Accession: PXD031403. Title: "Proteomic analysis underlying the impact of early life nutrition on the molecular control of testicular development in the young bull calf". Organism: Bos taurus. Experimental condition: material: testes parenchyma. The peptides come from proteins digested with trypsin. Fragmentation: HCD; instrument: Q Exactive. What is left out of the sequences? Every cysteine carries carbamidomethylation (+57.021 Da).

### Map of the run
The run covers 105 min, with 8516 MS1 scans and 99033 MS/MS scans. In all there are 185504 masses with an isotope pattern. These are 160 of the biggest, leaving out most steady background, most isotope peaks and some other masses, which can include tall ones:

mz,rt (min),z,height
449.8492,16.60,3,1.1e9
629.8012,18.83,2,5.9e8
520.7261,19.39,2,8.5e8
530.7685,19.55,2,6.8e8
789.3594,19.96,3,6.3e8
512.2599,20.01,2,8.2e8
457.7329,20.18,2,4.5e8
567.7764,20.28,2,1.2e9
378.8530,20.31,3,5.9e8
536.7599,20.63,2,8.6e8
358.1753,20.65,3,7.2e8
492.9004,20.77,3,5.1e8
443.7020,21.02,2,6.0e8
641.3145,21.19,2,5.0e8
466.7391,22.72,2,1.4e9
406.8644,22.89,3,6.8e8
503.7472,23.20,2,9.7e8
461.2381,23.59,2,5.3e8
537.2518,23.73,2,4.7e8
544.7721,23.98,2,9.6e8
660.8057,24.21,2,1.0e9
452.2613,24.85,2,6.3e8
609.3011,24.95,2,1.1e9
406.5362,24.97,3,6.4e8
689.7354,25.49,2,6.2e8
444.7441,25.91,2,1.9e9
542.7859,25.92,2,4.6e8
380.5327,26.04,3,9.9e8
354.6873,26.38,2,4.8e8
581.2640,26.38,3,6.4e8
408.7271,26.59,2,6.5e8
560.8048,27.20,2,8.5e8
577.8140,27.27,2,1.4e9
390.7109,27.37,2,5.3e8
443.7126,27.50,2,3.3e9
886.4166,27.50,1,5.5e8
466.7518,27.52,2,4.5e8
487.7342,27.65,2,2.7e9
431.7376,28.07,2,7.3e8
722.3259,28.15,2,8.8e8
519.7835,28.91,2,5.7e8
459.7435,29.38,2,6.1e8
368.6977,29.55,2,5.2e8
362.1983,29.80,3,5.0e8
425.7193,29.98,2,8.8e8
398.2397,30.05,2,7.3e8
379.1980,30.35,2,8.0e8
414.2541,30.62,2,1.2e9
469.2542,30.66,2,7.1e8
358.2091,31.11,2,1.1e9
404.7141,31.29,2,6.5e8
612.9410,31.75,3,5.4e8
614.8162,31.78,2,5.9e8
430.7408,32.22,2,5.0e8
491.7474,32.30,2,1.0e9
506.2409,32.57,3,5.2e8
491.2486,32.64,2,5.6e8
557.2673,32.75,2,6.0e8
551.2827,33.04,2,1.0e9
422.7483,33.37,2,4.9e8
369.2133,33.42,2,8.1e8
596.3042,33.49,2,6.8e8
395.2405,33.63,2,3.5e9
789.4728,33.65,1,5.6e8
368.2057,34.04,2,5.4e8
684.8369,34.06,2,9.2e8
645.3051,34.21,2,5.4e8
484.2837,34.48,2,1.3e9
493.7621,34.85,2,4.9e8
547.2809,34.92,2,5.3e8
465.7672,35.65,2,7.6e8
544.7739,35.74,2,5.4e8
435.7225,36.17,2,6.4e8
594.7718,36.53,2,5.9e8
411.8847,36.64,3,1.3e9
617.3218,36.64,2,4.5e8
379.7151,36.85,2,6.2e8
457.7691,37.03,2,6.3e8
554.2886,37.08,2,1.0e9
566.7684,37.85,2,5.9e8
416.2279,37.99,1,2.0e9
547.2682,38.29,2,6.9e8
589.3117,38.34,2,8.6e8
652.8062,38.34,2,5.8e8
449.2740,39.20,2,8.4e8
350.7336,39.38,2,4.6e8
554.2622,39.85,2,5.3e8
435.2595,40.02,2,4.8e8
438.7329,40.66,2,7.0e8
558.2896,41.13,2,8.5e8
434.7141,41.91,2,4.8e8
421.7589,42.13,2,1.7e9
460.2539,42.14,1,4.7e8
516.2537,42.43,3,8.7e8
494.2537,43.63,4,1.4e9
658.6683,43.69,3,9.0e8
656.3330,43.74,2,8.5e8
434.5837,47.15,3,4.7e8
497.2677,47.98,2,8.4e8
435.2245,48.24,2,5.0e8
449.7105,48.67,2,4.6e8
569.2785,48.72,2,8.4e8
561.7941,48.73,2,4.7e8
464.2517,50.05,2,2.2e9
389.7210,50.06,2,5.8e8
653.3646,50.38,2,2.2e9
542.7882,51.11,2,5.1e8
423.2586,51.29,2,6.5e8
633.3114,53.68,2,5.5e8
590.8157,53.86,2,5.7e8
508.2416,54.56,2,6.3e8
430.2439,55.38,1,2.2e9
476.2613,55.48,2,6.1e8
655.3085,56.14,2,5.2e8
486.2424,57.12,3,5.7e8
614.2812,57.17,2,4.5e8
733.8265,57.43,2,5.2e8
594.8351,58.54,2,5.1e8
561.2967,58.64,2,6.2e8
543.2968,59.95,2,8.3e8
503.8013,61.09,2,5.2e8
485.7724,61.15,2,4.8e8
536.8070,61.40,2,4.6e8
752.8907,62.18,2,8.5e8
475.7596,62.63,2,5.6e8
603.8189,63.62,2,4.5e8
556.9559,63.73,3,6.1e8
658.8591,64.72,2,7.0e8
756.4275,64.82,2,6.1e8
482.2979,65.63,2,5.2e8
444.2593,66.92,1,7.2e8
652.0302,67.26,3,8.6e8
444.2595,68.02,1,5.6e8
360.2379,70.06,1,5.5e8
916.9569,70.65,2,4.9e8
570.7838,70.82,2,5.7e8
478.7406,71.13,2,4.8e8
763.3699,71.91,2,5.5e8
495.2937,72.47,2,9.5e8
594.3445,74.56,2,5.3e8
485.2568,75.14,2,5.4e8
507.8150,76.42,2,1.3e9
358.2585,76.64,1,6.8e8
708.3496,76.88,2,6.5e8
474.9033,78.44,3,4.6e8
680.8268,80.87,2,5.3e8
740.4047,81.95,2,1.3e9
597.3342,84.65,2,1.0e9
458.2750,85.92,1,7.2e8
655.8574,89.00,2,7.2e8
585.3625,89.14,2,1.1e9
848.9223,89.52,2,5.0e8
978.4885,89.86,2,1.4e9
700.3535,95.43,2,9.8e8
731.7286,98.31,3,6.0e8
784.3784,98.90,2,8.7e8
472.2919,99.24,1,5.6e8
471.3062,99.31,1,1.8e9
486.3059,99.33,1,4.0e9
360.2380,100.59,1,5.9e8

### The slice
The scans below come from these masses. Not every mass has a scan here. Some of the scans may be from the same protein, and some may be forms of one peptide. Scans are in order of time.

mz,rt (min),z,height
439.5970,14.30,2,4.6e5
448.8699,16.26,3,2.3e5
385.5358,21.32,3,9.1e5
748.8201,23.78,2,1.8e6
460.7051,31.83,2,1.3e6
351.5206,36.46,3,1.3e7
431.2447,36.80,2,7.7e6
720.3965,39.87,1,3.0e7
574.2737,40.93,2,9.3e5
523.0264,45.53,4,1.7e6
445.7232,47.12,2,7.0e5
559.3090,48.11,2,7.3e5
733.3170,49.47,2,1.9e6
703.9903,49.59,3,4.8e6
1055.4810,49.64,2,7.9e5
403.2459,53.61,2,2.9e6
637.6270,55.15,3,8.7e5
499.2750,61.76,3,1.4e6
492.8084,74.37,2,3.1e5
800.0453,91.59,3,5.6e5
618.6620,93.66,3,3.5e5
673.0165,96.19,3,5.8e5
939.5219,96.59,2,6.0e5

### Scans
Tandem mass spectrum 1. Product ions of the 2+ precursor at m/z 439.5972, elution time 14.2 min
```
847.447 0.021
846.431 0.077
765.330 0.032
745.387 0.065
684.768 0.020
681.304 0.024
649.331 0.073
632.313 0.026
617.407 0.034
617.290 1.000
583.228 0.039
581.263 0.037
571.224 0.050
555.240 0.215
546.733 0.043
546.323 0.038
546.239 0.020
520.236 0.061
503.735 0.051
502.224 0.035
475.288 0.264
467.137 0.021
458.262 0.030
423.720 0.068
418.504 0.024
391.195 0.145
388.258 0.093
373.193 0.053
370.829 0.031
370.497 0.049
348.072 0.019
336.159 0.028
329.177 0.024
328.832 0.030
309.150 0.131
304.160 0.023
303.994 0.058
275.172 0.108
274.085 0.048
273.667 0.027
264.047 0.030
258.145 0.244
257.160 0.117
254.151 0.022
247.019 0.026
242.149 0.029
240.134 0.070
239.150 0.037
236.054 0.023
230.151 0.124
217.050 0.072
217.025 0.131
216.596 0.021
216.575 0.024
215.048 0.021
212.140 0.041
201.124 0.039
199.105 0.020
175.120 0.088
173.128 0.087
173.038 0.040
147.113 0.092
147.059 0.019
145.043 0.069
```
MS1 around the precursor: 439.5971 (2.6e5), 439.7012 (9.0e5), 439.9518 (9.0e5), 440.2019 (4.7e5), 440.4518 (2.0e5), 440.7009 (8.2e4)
Ranked matches: unassigned

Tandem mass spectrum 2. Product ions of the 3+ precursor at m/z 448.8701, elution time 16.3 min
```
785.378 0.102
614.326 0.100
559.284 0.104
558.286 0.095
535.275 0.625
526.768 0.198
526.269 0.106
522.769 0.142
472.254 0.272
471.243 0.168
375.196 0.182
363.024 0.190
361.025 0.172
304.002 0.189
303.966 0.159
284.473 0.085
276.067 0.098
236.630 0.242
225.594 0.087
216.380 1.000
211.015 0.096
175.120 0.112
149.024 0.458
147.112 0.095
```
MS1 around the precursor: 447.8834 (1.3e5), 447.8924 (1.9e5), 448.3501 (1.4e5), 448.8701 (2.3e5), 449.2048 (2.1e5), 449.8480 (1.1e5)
Ranked matches:
1) DCQRPESPAER, high, 99%
Ion assignments:
- y9++, 535.275
- y4, 472.254
- y4++, 236.630
- y9-NH3++, 526.768
- y3, 375.196
- y8++, 471.243
- y1, 175.120
- y9-H2O++, 526.269
- y5, 559.284
- y7, 785.378
- b2, 276.067

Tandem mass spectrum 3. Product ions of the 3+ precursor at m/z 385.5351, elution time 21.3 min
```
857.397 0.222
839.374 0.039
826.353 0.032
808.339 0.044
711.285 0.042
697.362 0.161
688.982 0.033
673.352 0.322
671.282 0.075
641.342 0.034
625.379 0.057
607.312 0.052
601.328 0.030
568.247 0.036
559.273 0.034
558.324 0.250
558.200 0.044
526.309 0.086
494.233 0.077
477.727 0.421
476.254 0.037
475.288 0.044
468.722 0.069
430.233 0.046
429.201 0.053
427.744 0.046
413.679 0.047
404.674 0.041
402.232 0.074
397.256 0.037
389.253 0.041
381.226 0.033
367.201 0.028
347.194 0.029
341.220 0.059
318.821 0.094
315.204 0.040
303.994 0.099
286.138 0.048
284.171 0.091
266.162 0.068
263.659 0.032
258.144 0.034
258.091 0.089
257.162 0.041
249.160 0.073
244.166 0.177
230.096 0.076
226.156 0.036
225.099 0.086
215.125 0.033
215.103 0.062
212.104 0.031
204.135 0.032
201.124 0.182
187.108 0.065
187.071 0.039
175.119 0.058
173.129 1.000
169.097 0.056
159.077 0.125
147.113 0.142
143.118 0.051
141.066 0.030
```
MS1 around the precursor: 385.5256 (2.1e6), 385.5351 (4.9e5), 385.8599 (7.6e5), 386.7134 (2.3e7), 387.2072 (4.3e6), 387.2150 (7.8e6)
Ranked matches:
1) DANTQVHTLR, fairly high, 90%
Ion assignments:
- a2, 159.077
- y4, 526.309
- y1, 175.119
- y5, 625.379
- y7++, 427.744
- y3, 389.253
- b2, 187.071
- y8-NH3++, 476.254
- y4++, 263.659
- y9+++, 347.194

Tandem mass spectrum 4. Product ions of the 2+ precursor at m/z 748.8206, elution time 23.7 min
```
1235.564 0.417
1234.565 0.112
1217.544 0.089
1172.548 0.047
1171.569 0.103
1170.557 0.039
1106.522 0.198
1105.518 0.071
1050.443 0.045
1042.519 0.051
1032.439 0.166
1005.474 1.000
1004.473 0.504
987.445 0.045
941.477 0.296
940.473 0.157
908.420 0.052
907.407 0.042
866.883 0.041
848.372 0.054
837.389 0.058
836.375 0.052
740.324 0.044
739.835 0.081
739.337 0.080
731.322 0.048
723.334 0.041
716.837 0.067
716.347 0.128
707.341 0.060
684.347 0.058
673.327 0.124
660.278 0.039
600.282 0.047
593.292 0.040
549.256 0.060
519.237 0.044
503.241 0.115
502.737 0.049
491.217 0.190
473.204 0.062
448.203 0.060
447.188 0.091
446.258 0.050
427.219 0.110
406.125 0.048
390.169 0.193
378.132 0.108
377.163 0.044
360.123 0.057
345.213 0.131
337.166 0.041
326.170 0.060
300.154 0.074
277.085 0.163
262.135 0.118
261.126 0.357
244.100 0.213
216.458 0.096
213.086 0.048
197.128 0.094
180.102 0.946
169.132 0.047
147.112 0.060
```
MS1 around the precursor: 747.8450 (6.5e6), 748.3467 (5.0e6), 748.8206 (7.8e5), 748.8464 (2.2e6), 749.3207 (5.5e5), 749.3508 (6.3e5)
Ranked matches:
1) LGEM[Oxidation]W[Oxidation]NNTAADDK, low, 40%
Ion assignments:
- y9-H2O, 1032.439
- y2, 262.135
- b4, 447.188
- b3, 300.154
- y4, 448.203
- y1, 147.112
- y8, 848.372
- y9, 1050.443
- y5, 519.237
- y3, 377.163

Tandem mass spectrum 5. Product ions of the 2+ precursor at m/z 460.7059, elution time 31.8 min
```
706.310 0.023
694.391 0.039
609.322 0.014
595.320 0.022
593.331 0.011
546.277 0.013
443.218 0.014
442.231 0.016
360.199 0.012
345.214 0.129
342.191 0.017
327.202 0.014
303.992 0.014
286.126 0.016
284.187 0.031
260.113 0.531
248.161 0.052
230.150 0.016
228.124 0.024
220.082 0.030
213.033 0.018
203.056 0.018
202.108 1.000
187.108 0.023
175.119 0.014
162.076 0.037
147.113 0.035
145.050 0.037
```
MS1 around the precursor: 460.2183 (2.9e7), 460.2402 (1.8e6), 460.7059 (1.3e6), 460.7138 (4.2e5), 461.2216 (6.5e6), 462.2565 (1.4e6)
Ranked matches:
1) DVCWGQR, fairly high, 90%
Ion assignments:
- a2, 187.108
- y5, 706.310
- y3-H2O, 342.191
- y1, 175.119
- y4, 546.277
- y3, 360.199

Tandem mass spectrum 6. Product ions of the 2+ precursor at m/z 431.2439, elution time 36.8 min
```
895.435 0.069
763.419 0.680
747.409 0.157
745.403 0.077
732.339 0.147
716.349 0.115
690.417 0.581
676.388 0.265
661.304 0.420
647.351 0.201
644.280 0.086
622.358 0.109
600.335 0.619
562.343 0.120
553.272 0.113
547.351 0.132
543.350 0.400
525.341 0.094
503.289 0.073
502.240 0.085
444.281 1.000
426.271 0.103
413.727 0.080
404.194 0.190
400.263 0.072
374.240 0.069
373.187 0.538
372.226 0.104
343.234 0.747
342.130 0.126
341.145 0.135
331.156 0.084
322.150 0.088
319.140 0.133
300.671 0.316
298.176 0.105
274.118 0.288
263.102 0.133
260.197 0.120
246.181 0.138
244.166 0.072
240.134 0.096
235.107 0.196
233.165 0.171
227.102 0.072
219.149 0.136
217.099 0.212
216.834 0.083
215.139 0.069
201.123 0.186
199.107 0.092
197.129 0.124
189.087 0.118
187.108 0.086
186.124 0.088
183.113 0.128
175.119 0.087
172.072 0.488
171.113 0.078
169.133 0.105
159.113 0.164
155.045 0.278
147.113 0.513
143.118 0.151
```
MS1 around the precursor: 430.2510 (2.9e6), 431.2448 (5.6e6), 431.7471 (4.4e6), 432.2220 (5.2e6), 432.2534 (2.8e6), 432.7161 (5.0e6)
Ranked matches:
1) GNFVTPVK, high, 99%
Ion assignments:
- y4, 444.281
- y3, 343.234
- y6, 690.417
- y1, 147.113
- b2, 172.072
- y5, 543.350
- b2-NH3, 155.045
- y2, 246.181
- b3, 319.140
- int. VTP, 298.176
- y4-H2O, 426.271
- y5-H2O, 525.341

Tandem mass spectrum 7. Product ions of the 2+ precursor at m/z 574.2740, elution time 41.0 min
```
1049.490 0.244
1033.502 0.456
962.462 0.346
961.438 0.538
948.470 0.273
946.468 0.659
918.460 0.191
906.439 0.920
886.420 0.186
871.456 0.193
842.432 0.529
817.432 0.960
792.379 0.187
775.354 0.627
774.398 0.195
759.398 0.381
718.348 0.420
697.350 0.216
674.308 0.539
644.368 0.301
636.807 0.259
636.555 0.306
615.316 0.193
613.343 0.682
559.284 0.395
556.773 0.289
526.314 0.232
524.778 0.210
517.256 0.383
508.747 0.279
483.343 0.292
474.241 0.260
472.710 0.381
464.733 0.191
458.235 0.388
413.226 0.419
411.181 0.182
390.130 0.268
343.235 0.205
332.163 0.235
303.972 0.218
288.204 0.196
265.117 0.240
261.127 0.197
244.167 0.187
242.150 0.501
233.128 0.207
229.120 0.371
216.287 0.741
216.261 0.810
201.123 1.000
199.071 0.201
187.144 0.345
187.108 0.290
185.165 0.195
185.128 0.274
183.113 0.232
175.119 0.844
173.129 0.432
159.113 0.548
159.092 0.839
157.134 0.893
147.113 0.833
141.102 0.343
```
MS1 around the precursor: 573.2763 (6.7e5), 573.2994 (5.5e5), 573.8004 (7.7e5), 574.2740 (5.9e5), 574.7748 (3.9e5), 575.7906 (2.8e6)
Ranked matches:
1) SVWTDTPADR, high, 99%
Ion assignments:
- y1, 175.119
- immonium W, 159.092
- y7, 775.354
- a2, 159.113
- y6, 674.308
- y8, 961.438
- y5, 559.284
- y4, 458.235
- y8-NH3++, 472.710
- b2, 187.108
- b4, 474.241

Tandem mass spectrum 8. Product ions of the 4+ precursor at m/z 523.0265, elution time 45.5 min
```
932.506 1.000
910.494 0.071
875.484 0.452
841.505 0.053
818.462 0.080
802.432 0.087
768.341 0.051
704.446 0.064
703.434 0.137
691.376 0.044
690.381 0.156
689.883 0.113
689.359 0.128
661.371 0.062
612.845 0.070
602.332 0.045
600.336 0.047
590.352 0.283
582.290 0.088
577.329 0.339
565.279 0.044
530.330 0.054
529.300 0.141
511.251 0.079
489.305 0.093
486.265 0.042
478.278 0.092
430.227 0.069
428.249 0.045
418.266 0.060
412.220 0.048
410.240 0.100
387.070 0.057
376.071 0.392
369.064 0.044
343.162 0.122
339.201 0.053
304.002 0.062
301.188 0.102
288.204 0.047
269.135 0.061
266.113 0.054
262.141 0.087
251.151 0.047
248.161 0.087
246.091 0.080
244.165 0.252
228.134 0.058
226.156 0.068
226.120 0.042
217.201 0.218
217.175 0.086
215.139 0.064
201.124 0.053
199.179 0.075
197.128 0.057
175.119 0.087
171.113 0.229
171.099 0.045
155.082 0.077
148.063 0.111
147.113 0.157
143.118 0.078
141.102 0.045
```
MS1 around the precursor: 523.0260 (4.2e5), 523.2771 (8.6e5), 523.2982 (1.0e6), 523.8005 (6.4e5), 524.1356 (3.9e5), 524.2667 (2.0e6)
Ranked matches:
1) IEGPNAEGPAPSQHLLPHPK, high, 98%
Ion assignments:
- y10++, 577.329
- y2, 244.165
- y1, 147.113
- y13++ iso1, 690.381
- y13++, 689.883
- y4, 478.278
- b6, 582.290
- b5, 511.251
- y11++, 612.845
- y2-H2O, 226.156
- a2, 215.139
- y6, 704.446
- y12++, 661.371
- y7, 841.505
- int. GPA, 226.120

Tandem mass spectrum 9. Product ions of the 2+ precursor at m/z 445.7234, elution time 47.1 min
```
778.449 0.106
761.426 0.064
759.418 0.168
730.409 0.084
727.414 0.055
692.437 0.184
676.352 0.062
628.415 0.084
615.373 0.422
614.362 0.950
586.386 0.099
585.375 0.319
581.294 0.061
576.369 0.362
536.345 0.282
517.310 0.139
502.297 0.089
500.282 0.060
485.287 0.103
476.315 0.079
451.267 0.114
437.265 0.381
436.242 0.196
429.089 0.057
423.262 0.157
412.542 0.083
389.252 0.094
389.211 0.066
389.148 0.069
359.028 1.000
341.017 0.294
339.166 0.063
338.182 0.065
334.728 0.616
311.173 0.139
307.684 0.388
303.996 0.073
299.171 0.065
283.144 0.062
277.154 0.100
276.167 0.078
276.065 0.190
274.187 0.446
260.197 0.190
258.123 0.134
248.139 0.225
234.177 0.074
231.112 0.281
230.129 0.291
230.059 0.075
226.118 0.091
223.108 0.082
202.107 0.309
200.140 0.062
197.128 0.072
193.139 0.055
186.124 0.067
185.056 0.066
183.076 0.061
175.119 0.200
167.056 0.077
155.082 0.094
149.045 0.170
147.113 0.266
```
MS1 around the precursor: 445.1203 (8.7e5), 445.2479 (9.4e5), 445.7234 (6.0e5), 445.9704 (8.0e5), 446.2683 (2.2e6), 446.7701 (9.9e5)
Ranked matches:
1) CDLIDVR, fairly high, 90%
Ion assignments:
- y2, 274.187
- y1, 175.119
- b2, 276.065
- y4, 502.297
- y6, 730.409
- b3, 389.148
- y3, 389.211

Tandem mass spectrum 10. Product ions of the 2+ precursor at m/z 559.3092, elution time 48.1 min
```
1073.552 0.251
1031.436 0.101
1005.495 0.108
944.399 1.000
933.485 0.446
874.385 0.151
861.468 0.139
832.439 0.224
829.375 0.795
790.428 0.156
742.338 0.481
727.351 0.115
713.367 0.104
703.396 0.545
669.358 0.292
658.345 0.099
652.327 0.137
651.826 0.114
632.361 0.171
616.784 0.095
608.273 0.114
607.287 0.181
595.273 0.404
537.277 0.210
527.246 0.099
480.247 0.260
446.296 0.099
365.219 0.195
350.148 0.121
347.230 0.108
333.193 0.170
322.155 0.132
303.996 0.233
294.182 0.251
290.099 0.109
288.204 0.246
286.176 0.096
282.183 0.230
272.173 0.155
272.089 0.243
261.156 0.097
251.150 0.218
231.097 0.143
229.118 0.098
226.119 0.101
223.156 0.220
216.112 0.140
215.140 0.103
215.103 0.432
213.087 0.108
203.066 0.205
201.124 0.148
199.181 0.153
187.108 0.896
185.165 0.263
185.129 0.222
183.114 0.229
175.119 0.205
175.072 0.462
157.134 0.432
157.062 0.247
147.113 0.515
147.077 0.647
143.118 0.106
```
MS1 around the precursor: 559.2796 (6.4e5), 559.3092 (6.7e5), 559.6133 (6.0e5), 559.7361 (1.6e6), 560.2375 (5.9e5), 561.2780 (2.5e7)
Ranked matches:
1) ALTEAADVSLK, high, 99%
Ion assignments:
- y7, 703.396
- y1, 147.113
- y9, 933.485
- a2, 157.134
- y8, 832.439
- b2, 185.129
- y6, 632.361
- y3, 347.230
- y4, 446.296
- b3, 286.176
Likely interfering peptide: SSDSFDDAFK/2 at m/z 559.74, with b2 175.072, b3 290.099, y2 294.182, y3 365.219, y4 480.247, y5 595.273, y6 742.338, y7 829.375, y8 944.399, y9 1031.436

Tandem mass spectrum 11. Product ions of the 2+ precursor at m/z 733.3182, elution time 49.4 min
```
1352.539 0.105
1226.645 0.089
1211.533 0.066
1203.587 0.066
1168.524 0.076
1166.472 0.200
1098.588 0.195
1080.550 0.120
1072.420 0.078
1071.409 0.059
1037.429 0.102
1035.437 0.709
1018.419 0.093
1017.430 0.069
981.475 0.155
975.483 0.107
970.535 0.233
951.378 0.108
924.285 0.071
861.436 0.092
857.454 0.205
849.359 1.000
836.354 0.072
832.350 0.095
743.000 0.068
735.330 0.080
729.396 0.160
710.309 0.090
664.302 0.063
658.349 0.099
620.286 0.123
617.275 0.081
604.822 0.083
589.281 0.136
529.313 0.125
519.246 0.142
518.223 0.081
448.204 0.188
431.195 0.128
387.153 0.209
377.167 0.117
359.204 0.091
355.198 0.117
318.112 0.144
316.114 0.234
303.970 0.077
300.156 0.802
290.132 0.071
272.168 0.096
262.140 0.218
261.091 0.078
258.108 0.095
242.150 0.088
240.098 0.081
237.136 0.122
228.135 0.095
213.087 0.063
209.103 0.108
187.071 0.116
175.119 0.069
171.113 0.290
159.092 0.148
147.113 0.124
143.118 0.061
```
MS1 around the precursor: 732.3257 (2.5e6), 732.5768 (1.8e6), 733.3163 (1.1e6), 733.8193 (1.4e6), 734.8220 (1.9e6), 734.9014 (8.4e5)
Ranked matches:
1) LGEMWNN[Deamidated]TAADDK, low, 55%
2) LGEMWN[Deamidated]NTAADDK, low, 45%
Too few site-determining ions to place the modification firmly.
Ion assignments, assuming the first:
- y8, 849.359
- b3, 300.156
- y9, 1035.437
- b2, 171.113
- y2, 262.140
- y10, 1166.472
- y4, 448.204
- immonium W, 159.092
- int. GEM, 318.112
- y5, 519.246
- a5, 589.281
- b4, 431.195
- y1, 147.113
- y6, 620.286
- y3, 377.167
- int. GE, 187.071
- y12, 1352.539
- int. AAD, 258.108
- b9, 1018.419
- b5, 617.275
- y9++, 518.223
- int. EM, 261.091
- y9-H2O, 1017.430
- a2, 143.118

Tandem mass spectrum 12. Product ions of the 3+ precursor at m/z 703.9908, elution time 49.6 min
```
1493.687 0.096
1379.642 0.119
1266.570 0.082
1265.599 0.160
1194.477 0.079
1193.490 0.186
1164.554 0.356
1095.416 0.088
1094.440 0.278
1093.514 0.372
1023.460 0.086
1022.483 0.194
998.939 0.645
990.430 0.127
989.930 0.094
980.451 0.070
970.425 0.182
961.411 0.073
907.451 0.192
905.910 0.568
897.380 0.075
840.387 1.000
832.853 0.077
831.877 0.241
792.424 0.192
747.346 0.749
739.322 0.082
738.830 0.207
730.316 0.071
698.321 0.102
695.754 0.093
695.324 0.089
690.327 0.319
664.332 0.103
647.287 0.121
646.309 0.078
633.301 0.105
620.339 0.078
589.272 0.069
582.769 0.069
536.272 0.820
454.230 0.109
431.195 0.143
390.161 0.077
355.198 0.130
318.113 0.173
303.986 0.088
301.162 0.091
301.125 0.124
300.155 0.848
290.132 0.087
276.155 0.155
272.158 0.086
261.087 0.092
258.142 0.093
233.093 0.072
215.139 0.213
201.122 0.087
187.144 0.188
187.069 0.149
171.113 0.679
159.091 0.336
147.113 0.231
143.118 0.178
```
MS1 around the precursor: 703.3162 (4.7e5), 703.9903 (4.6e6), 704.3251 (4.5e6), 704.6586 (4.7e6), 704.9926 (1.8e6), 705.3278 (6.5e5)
Ranked matches:
1) LGEMWNNTAADDKQPYEK, high, 99%
Ion assignments:
- y14++, 840.387
- b3, 300.155
- y4, 536.272
- y13++, 747.346
- b2, 171.113
- y17++, 998.939
- y15++, 905.910
- y9, 1093.514
- y10, 1164.554
- immonium W, 159.091
- y12++, 690.327
- y14-NH3++, 831.877
- y1, 147.113
- y13-NH3++, 738.830
- y8, 1022.483
- y7, 907.451
- y6, 792.424
- y16++, 970.425
- a2, 143.118
- int. GEM, 318.113
- y11, 1265.599
- y2, 276.155
- int. GE, 187.069
- b4, 431.195
- y17-NH3++, 990.430
- y16+++, 647.287
- y12, 1379.642
- y7++, 454.230
- y11++, 633.301
- y5, 664.332
- y13, 1493.687
- y17-H2O++, 989.930
- y2-H2O, 258.142
- a3, 272.158

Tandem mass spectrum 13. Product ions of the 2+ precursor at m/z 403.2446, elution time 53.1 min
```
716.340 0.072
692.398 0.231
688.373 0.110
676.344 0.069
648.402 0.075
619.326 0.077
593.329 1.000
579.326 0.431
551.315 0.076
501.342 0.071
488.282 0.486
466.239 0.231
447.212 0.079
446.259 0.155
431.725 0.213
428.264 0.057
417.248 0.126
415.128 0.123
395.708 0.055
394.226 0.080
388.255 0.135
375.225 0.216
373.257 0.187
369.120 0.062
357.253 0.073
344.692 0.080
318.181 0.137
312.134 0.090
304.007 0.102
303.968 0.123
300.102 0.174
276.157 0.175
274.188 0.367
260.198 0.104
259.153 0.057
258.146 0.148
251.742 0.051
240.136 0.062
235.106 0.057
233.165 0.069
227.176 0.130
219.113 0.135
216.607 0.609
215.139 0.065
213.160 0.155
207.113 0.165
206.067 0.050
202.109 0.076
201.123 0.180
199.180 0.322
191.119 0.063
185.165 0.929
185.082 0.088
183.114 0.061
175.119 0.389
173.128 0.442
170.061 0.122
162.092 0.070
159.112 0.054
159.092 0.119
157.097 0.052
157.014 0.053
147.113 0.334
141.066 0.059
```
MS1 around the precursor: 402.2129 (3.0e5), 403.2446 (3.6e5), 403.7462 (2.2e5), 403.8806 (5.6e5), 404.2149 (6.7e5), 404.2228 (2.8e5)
Ranked matches:
1) LVFAVEK, high, 99%
Ion assignments:
- y5, 593.329
- a2, 185.165
- y1, 147.113
- y6, 692.398
- y3, 375.225
- y2, 276.157
- y4, 446.259
- b2, 213.160
- y2-H2O, 258.146
- int. VFA, 318.181
- int. VFAV, 417.248

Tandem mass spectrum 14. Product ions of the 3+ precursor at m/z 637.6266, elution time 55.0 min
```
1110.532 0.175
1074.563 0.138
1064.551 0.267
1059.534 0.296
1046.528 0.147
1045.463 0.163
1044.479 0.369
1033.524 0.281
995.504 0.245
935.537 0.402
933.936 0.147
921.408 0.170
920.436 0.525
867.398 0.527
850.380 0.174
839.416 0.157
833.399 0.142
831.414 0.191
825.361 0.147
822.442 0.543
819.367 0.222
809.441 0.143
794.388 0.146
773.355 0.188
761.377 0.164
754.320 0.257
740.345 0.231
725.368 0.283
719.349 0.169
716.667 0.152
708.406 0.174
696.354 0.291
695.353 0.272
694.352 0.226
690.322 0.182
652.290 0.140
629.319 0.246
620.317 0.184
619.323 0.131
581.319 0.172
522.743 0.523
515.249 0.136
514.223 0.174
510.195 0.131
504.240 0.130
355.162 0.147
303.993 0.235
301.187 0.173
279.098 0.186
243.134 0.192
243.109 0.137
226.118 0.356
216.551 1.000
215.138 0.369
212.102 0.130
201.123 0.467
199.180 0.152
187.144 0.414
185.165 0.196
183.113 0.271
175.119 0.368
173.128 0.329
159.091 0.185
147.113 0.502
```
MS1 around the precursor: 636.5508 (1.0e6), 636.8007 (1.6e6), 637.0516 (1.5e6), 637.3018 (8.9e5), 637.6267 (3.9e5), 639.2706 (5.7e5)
Ranked matches:
1) FPHENELPQEWENNK, fairly high, 90%
Ion assignments:
- b7, 867.398
- y8++, 522.743
- y1, 147.113
- y8, 1044.479
- b6, 754.320
- y6, 819.367
- immonium W, 159.091
- y5, 690.322
- b7-NH3, 850.380
- y8-NH3++, 514.223
- int. PQE, 355.162
- y13-NH3++, 825.361
- int. HENE, 510.195
- y4, 504.240

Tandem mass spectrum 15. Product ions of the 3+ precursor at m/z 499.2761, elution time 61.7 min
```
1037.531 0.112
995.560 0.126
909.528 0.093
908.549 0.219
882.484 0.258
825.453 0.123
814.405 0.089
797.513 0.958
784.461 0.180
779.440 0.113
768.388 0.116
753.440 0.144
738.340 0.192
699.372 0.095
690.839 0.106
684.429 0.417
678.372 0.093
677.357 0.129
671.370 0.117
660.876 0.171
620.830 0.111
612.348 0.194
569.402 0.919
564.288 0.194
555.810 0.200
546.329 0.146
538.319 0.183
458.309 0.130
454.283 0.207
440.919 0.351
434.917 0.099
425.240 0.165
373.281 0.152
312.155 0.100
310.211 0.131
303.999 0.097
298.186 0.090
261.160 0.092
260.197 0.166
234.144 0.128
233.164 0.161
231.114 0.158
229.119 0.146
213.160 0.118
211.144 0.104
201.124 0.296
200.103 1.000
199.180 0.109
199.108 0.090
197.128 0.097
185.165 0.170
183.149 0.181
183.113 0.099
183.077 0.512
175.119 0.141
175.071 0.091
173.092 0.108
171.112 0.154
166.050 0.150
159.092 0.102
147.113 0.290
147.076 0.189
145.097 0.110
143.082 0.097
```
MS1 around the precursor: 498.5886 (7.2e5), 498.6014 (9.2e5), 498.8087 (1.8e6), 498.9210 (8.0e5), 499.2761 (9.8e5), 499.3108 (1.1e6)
Ranked matches:
1) AALLAELHSENLSK, fairly high, 90%
Ion assignments:
- y1, 147.113
- y10++, 564.288
- y2, 234.144
- y11++, 620.830
- b2, 143.082
- y7, 814.405

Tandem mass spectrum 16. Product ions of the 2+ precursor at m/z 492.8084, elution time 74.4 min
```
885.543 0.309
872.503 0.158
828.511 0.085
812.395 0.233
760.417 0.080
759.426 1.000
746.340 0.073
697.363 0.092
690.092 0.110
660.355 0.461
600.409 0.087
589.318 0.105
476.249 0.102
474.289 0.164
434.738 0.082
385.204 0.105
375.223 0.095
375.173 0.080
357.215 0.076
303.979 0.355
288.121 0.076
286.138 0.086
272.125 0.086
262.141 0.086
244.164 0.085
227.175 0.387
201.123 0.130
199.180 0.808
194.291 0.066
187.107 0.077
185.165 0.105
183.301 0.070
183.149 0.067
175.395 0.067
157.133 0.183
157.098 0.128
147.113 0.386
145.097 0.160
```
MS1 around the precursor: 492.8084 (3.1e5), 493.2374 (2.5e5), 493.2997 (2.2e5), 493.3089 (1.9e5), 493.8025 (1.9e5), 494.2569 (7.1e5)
Ranked matches:
1) VGDLIQLVK, high, 99%
Ion assignments:
- y1, 147.113
- y8, 885.543
- b2, 157.098
- b4, 385.204
- y5, 600.409
- b3, 272.125
- y4++, 244.164
- y7, 828.511
- a4, 357.215

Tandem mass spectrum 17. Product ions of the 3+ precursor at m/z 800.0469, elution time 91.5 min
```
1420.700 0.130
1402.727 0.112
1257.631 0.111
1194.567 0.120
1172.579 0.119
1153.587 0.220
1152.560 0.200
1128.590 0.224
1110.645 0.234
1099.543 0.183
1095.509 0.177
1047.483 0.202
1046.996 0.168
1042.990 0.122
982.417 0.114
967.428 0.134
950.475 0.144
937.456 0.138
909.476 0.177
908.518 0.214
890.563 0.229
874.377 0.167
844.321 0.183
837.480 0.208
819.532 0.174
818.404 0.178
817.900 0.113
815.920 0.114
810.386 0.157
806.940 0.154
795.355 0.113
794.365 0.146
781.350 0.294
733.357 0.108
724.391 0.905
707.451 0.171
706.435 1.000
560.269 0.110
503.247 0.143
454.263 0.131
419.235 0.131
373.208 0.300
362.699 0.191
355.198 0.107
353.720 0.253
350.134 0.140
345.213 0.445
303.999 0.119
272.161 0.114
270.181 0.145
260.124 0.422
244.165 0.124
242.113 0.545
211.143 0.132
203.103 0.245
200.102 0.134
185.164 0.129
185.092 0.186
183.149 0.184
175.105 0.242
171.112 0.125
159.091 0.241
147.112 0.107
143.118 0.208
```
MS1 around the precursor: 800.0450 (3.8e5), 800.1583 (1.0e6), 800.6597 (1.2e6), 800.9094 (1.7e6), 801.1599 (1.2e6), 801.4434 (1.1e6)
Ranked matches:
1) GTFSDQQWEQLQHTFQVYR, low, 60%
Ion assignments:
- immonium W, 159.091
- y12++ iso1, 818.404
- y16++, 1046.996
- prec-NH3+++, 794.365
- y7, 950.475
- y14-NH3++, 937.456
- y12++, 817.900

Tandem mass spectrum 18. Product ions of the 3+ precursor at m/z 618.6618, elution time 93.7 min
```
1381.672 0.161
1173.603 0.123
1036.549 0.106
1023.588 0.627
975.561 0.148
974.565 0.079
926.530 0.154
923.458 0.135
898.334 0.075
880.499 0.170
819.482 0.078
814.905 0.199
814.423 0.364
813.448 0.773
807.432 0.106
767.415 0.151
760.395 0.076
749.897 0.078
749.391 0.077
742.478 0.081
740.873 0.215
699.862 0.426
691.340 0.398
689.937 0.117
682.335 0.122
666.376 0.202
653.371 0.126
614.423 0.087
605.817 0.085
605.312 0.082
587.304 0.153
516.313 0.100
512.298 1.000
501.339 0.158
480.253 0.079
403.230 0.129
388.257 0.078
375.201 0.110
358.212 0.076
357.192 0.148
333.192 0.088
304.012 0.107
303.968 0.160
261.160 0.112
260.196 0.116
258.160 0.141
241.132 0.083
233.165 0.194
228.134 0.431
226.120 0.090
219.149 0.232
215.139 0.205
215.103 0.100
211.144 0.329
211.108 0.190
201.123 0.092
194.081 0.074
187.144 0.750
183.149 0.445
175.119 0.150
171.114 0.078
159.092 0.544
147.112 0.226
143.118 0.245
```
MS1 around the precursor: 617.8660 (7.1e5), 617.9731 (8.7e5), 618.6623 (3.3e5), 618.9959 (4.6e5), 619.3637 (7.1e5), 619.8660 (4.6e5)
Ranked matches:
1) GLWVPQHLGIQEYWK, high, 99%
Ion assignments:
- immonium W, 159.092
- y11++, 699.862
- y11-NH3++, 691.340
- a2, 143.118
- y1, 147.112
- y12-NH3++, 740.873
- y11-NH3, 1381.672
- y9++, 587.304
- b3, 357.192
- y7, 923.458
- y9, 1173.603
- y8, 1036.549
- y2, 333.192
- b2, 171.114
- y12++ iso1, 749.897
- y12++, 749.391
Likely interfering peptide: VQFVGDDDVLNHILDR/3 at m/z 618.98, with y1 175.119, b2 228.134, b3 375.201, y3 403.230, y4 516.313, y5 653.371, y6 767.415, y7 880.499

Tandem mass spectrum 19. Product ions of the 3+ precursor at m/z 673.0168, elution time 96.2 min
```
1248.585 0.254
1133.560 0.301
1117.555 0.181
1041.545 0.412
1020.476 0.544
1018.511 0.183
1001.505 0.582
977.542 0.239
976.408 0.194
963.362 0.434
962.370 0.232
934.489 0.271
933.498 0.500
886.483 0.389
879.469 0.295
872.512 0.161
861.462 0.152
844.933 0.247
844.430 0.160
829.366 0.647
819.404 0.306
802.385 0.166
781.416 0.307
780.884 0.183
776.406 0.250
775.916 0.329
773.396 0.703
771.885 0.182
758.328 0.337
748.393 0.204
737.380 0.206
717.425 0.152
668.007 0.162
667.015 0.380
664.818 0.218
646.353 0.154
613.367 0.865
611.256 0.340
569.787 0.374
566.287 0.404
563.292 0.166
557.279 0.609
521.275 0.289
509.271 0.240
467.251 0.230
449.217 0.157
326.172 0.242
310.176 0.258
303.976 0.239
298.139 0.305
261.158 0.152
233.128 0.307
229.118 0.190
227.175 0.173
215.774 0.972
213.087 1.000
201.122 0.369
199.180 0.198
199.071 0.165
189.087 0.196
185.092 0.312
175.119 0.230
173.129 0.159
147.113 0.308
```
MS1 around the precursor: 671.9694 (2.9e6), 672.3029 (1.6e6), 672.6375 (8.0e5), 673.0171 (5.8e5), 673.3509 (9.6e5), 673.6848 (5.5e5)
Ranked matches:
1) ETVHWLLHDICPELVR, high, 99%
Ion assignments:
- b2-H2O, 213.087
- y5, 613.367
- y6, 773.396
- b9-H2O++, 557.279
- y8, 1001.505
- b9++, 566.287
- y7, 886.483
- prec-H2O+++, 667.015
- y9++, 569.787
- y12++, 775.916
- b7, 879.469
- y13++ iso1, 844.933
- y1, 175.119
- y13++, 844.430
- b4-H2O, 449.217
- b7-H2O, 861.462
Likely interfering peptide: HNIMDFAM[Oxidation]PYFIQVM[Oxidation]K/3 at m/z 672.99, with y1 147.113, y4 521.275, b6 758.328, b7 829.366, b8 976.408, y8 1041.545

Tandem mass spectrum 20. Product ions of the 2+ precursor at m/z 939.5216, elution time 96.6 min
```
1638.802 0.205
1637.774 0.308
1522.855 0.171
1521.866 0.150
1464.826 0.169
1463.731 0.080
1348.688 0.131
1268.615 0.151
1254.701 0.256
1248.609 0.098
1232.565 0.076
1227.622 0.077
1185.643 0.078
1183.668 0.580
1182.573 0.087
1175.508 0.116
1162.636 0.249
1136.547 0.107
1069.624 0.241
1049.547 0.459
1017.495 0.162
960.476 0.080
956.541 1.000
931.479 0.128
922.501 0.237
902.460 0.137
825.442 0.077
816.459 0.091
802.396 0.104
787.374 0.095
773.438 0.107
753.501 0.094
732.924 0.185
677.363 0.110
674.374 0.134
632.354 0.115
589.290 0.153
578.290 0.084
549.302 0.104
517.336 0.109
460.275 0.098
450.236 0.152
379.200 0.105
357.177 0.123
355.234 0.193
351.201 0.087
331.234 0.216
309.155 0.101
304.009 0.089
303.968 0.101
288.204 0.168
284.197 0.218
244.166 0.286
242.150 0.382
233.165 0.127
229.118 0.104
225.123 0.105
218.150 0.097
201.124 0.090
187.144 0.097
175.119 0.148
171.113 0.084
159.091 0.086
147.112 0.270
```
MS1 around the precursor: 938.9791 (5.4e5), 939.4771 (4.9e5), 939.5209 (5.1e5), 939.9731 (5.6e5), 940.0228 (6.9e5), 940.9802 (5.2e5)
Ranked matches:
1) VEQGPLANLPNLDSVALK, high, 98%
Ion assignments:
- y9, 956.541
- y11, 1183.668
- y1, 147.112
- y12, 1254.701
- y10, 1069.624
- b9, 922.501
- int. VAL, 284.197
- y3, 331.234
- y14++, 732.924
- y15, 1521.866
- b3, 357.177
- y6, 632.354
- b7-H2O, 677.363
- y5, 517.336
- b2, 229.118
- y16-H2O++, 816.459
- a2, 201.124
Likely interfering peptide: LQSSDGEIFEVDVEIAK/2 at m/z 939.97, with y2 218.150, b2 242.150, y4 460.275, y6 674.374, y7 773.438, y9 1049.547, y10 1162.636, y13 1463.731

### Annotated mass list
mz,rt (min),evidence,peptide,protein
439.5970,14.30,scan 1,not assigned,-
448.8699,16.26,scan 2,DCQRPESPAER,LTBP3
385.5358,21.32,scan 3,DANTQVHTLR,FMNL2
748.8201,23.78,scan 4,LGEM[Oxidation]W[Oxidation]NNTAADDK (only a guess),"HMGB1, if the peptide is right"
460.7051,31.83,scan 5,DVCWGQR,LTBP3
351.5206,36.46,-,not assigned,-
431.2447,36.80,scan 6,GNFVTPVK,CTSH
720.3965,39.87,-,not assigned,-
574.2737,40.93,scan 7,SVWTDTPADR,GPALPP1
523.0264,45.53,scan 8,IEGPNAEGPAPSQHLLPHPK,LTBP3
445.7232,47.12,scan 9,CDLIDVR,RAB22A
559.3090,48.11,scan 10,ALTEAADVSLK,ARMH4
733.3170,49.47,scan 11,LGEMWNN[Deamidated]TAADDK (site uncertain),HMGB1
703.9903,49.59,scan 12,LGEMWNNTAADDKQPYEK,HMGB1
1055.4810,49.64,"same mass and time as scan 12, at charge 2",LGEMWNNTAADDKQPYEK,HMGB1
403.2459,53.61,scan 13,LVFAVEK,ODR4
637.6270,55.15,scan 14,FPHENELPQEWENNK,CPXM1
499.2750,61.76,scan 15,AALLAELHSENLSK,CDK5RAP2
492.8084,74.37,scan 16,VGDLIQLVK,CDK5RAP2
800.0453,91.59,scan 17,GTFSDQQWEQLQHTFQVYR (uncertain),"Ig-like domain-containing protein (A0AAF6DM70), if the peptide is right"
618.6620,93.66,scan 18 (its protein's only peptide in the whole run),GLWVPQHLGIQEYWK,MICU2 (rests on one peptide)
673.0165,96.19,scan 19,ETVHWLLHDICPELVR,Ig-like domain-containing protein (A0AAF6DM70)
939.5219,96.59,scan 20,VEQGPLANLPNLDSVALK,COG6

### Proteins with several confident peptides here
- Scans 2, 5 and 8: 3 peptides of Latent-transforming growth factor beta-binding protein 3 (LTBP3, A0AAA9SMP2). These scans cover residues 242-261, 1158-1168 and 1174-1180 of its 1341 residues.
- Scans 11 and 12: 2 peptides of High mobility group protein B1 (HMGB1, P10103). These scans cover residues 129-146 of its 215 residues. Scan 4 may belong here too.
- Scans 15 and 16: 2 peptides of CDK5 regulatory subunit-associated protein 2 (CDK5RAP2, A0A3Q1MAS5). These scans cover residues 376-389 and 654-662 of its 2032 residues.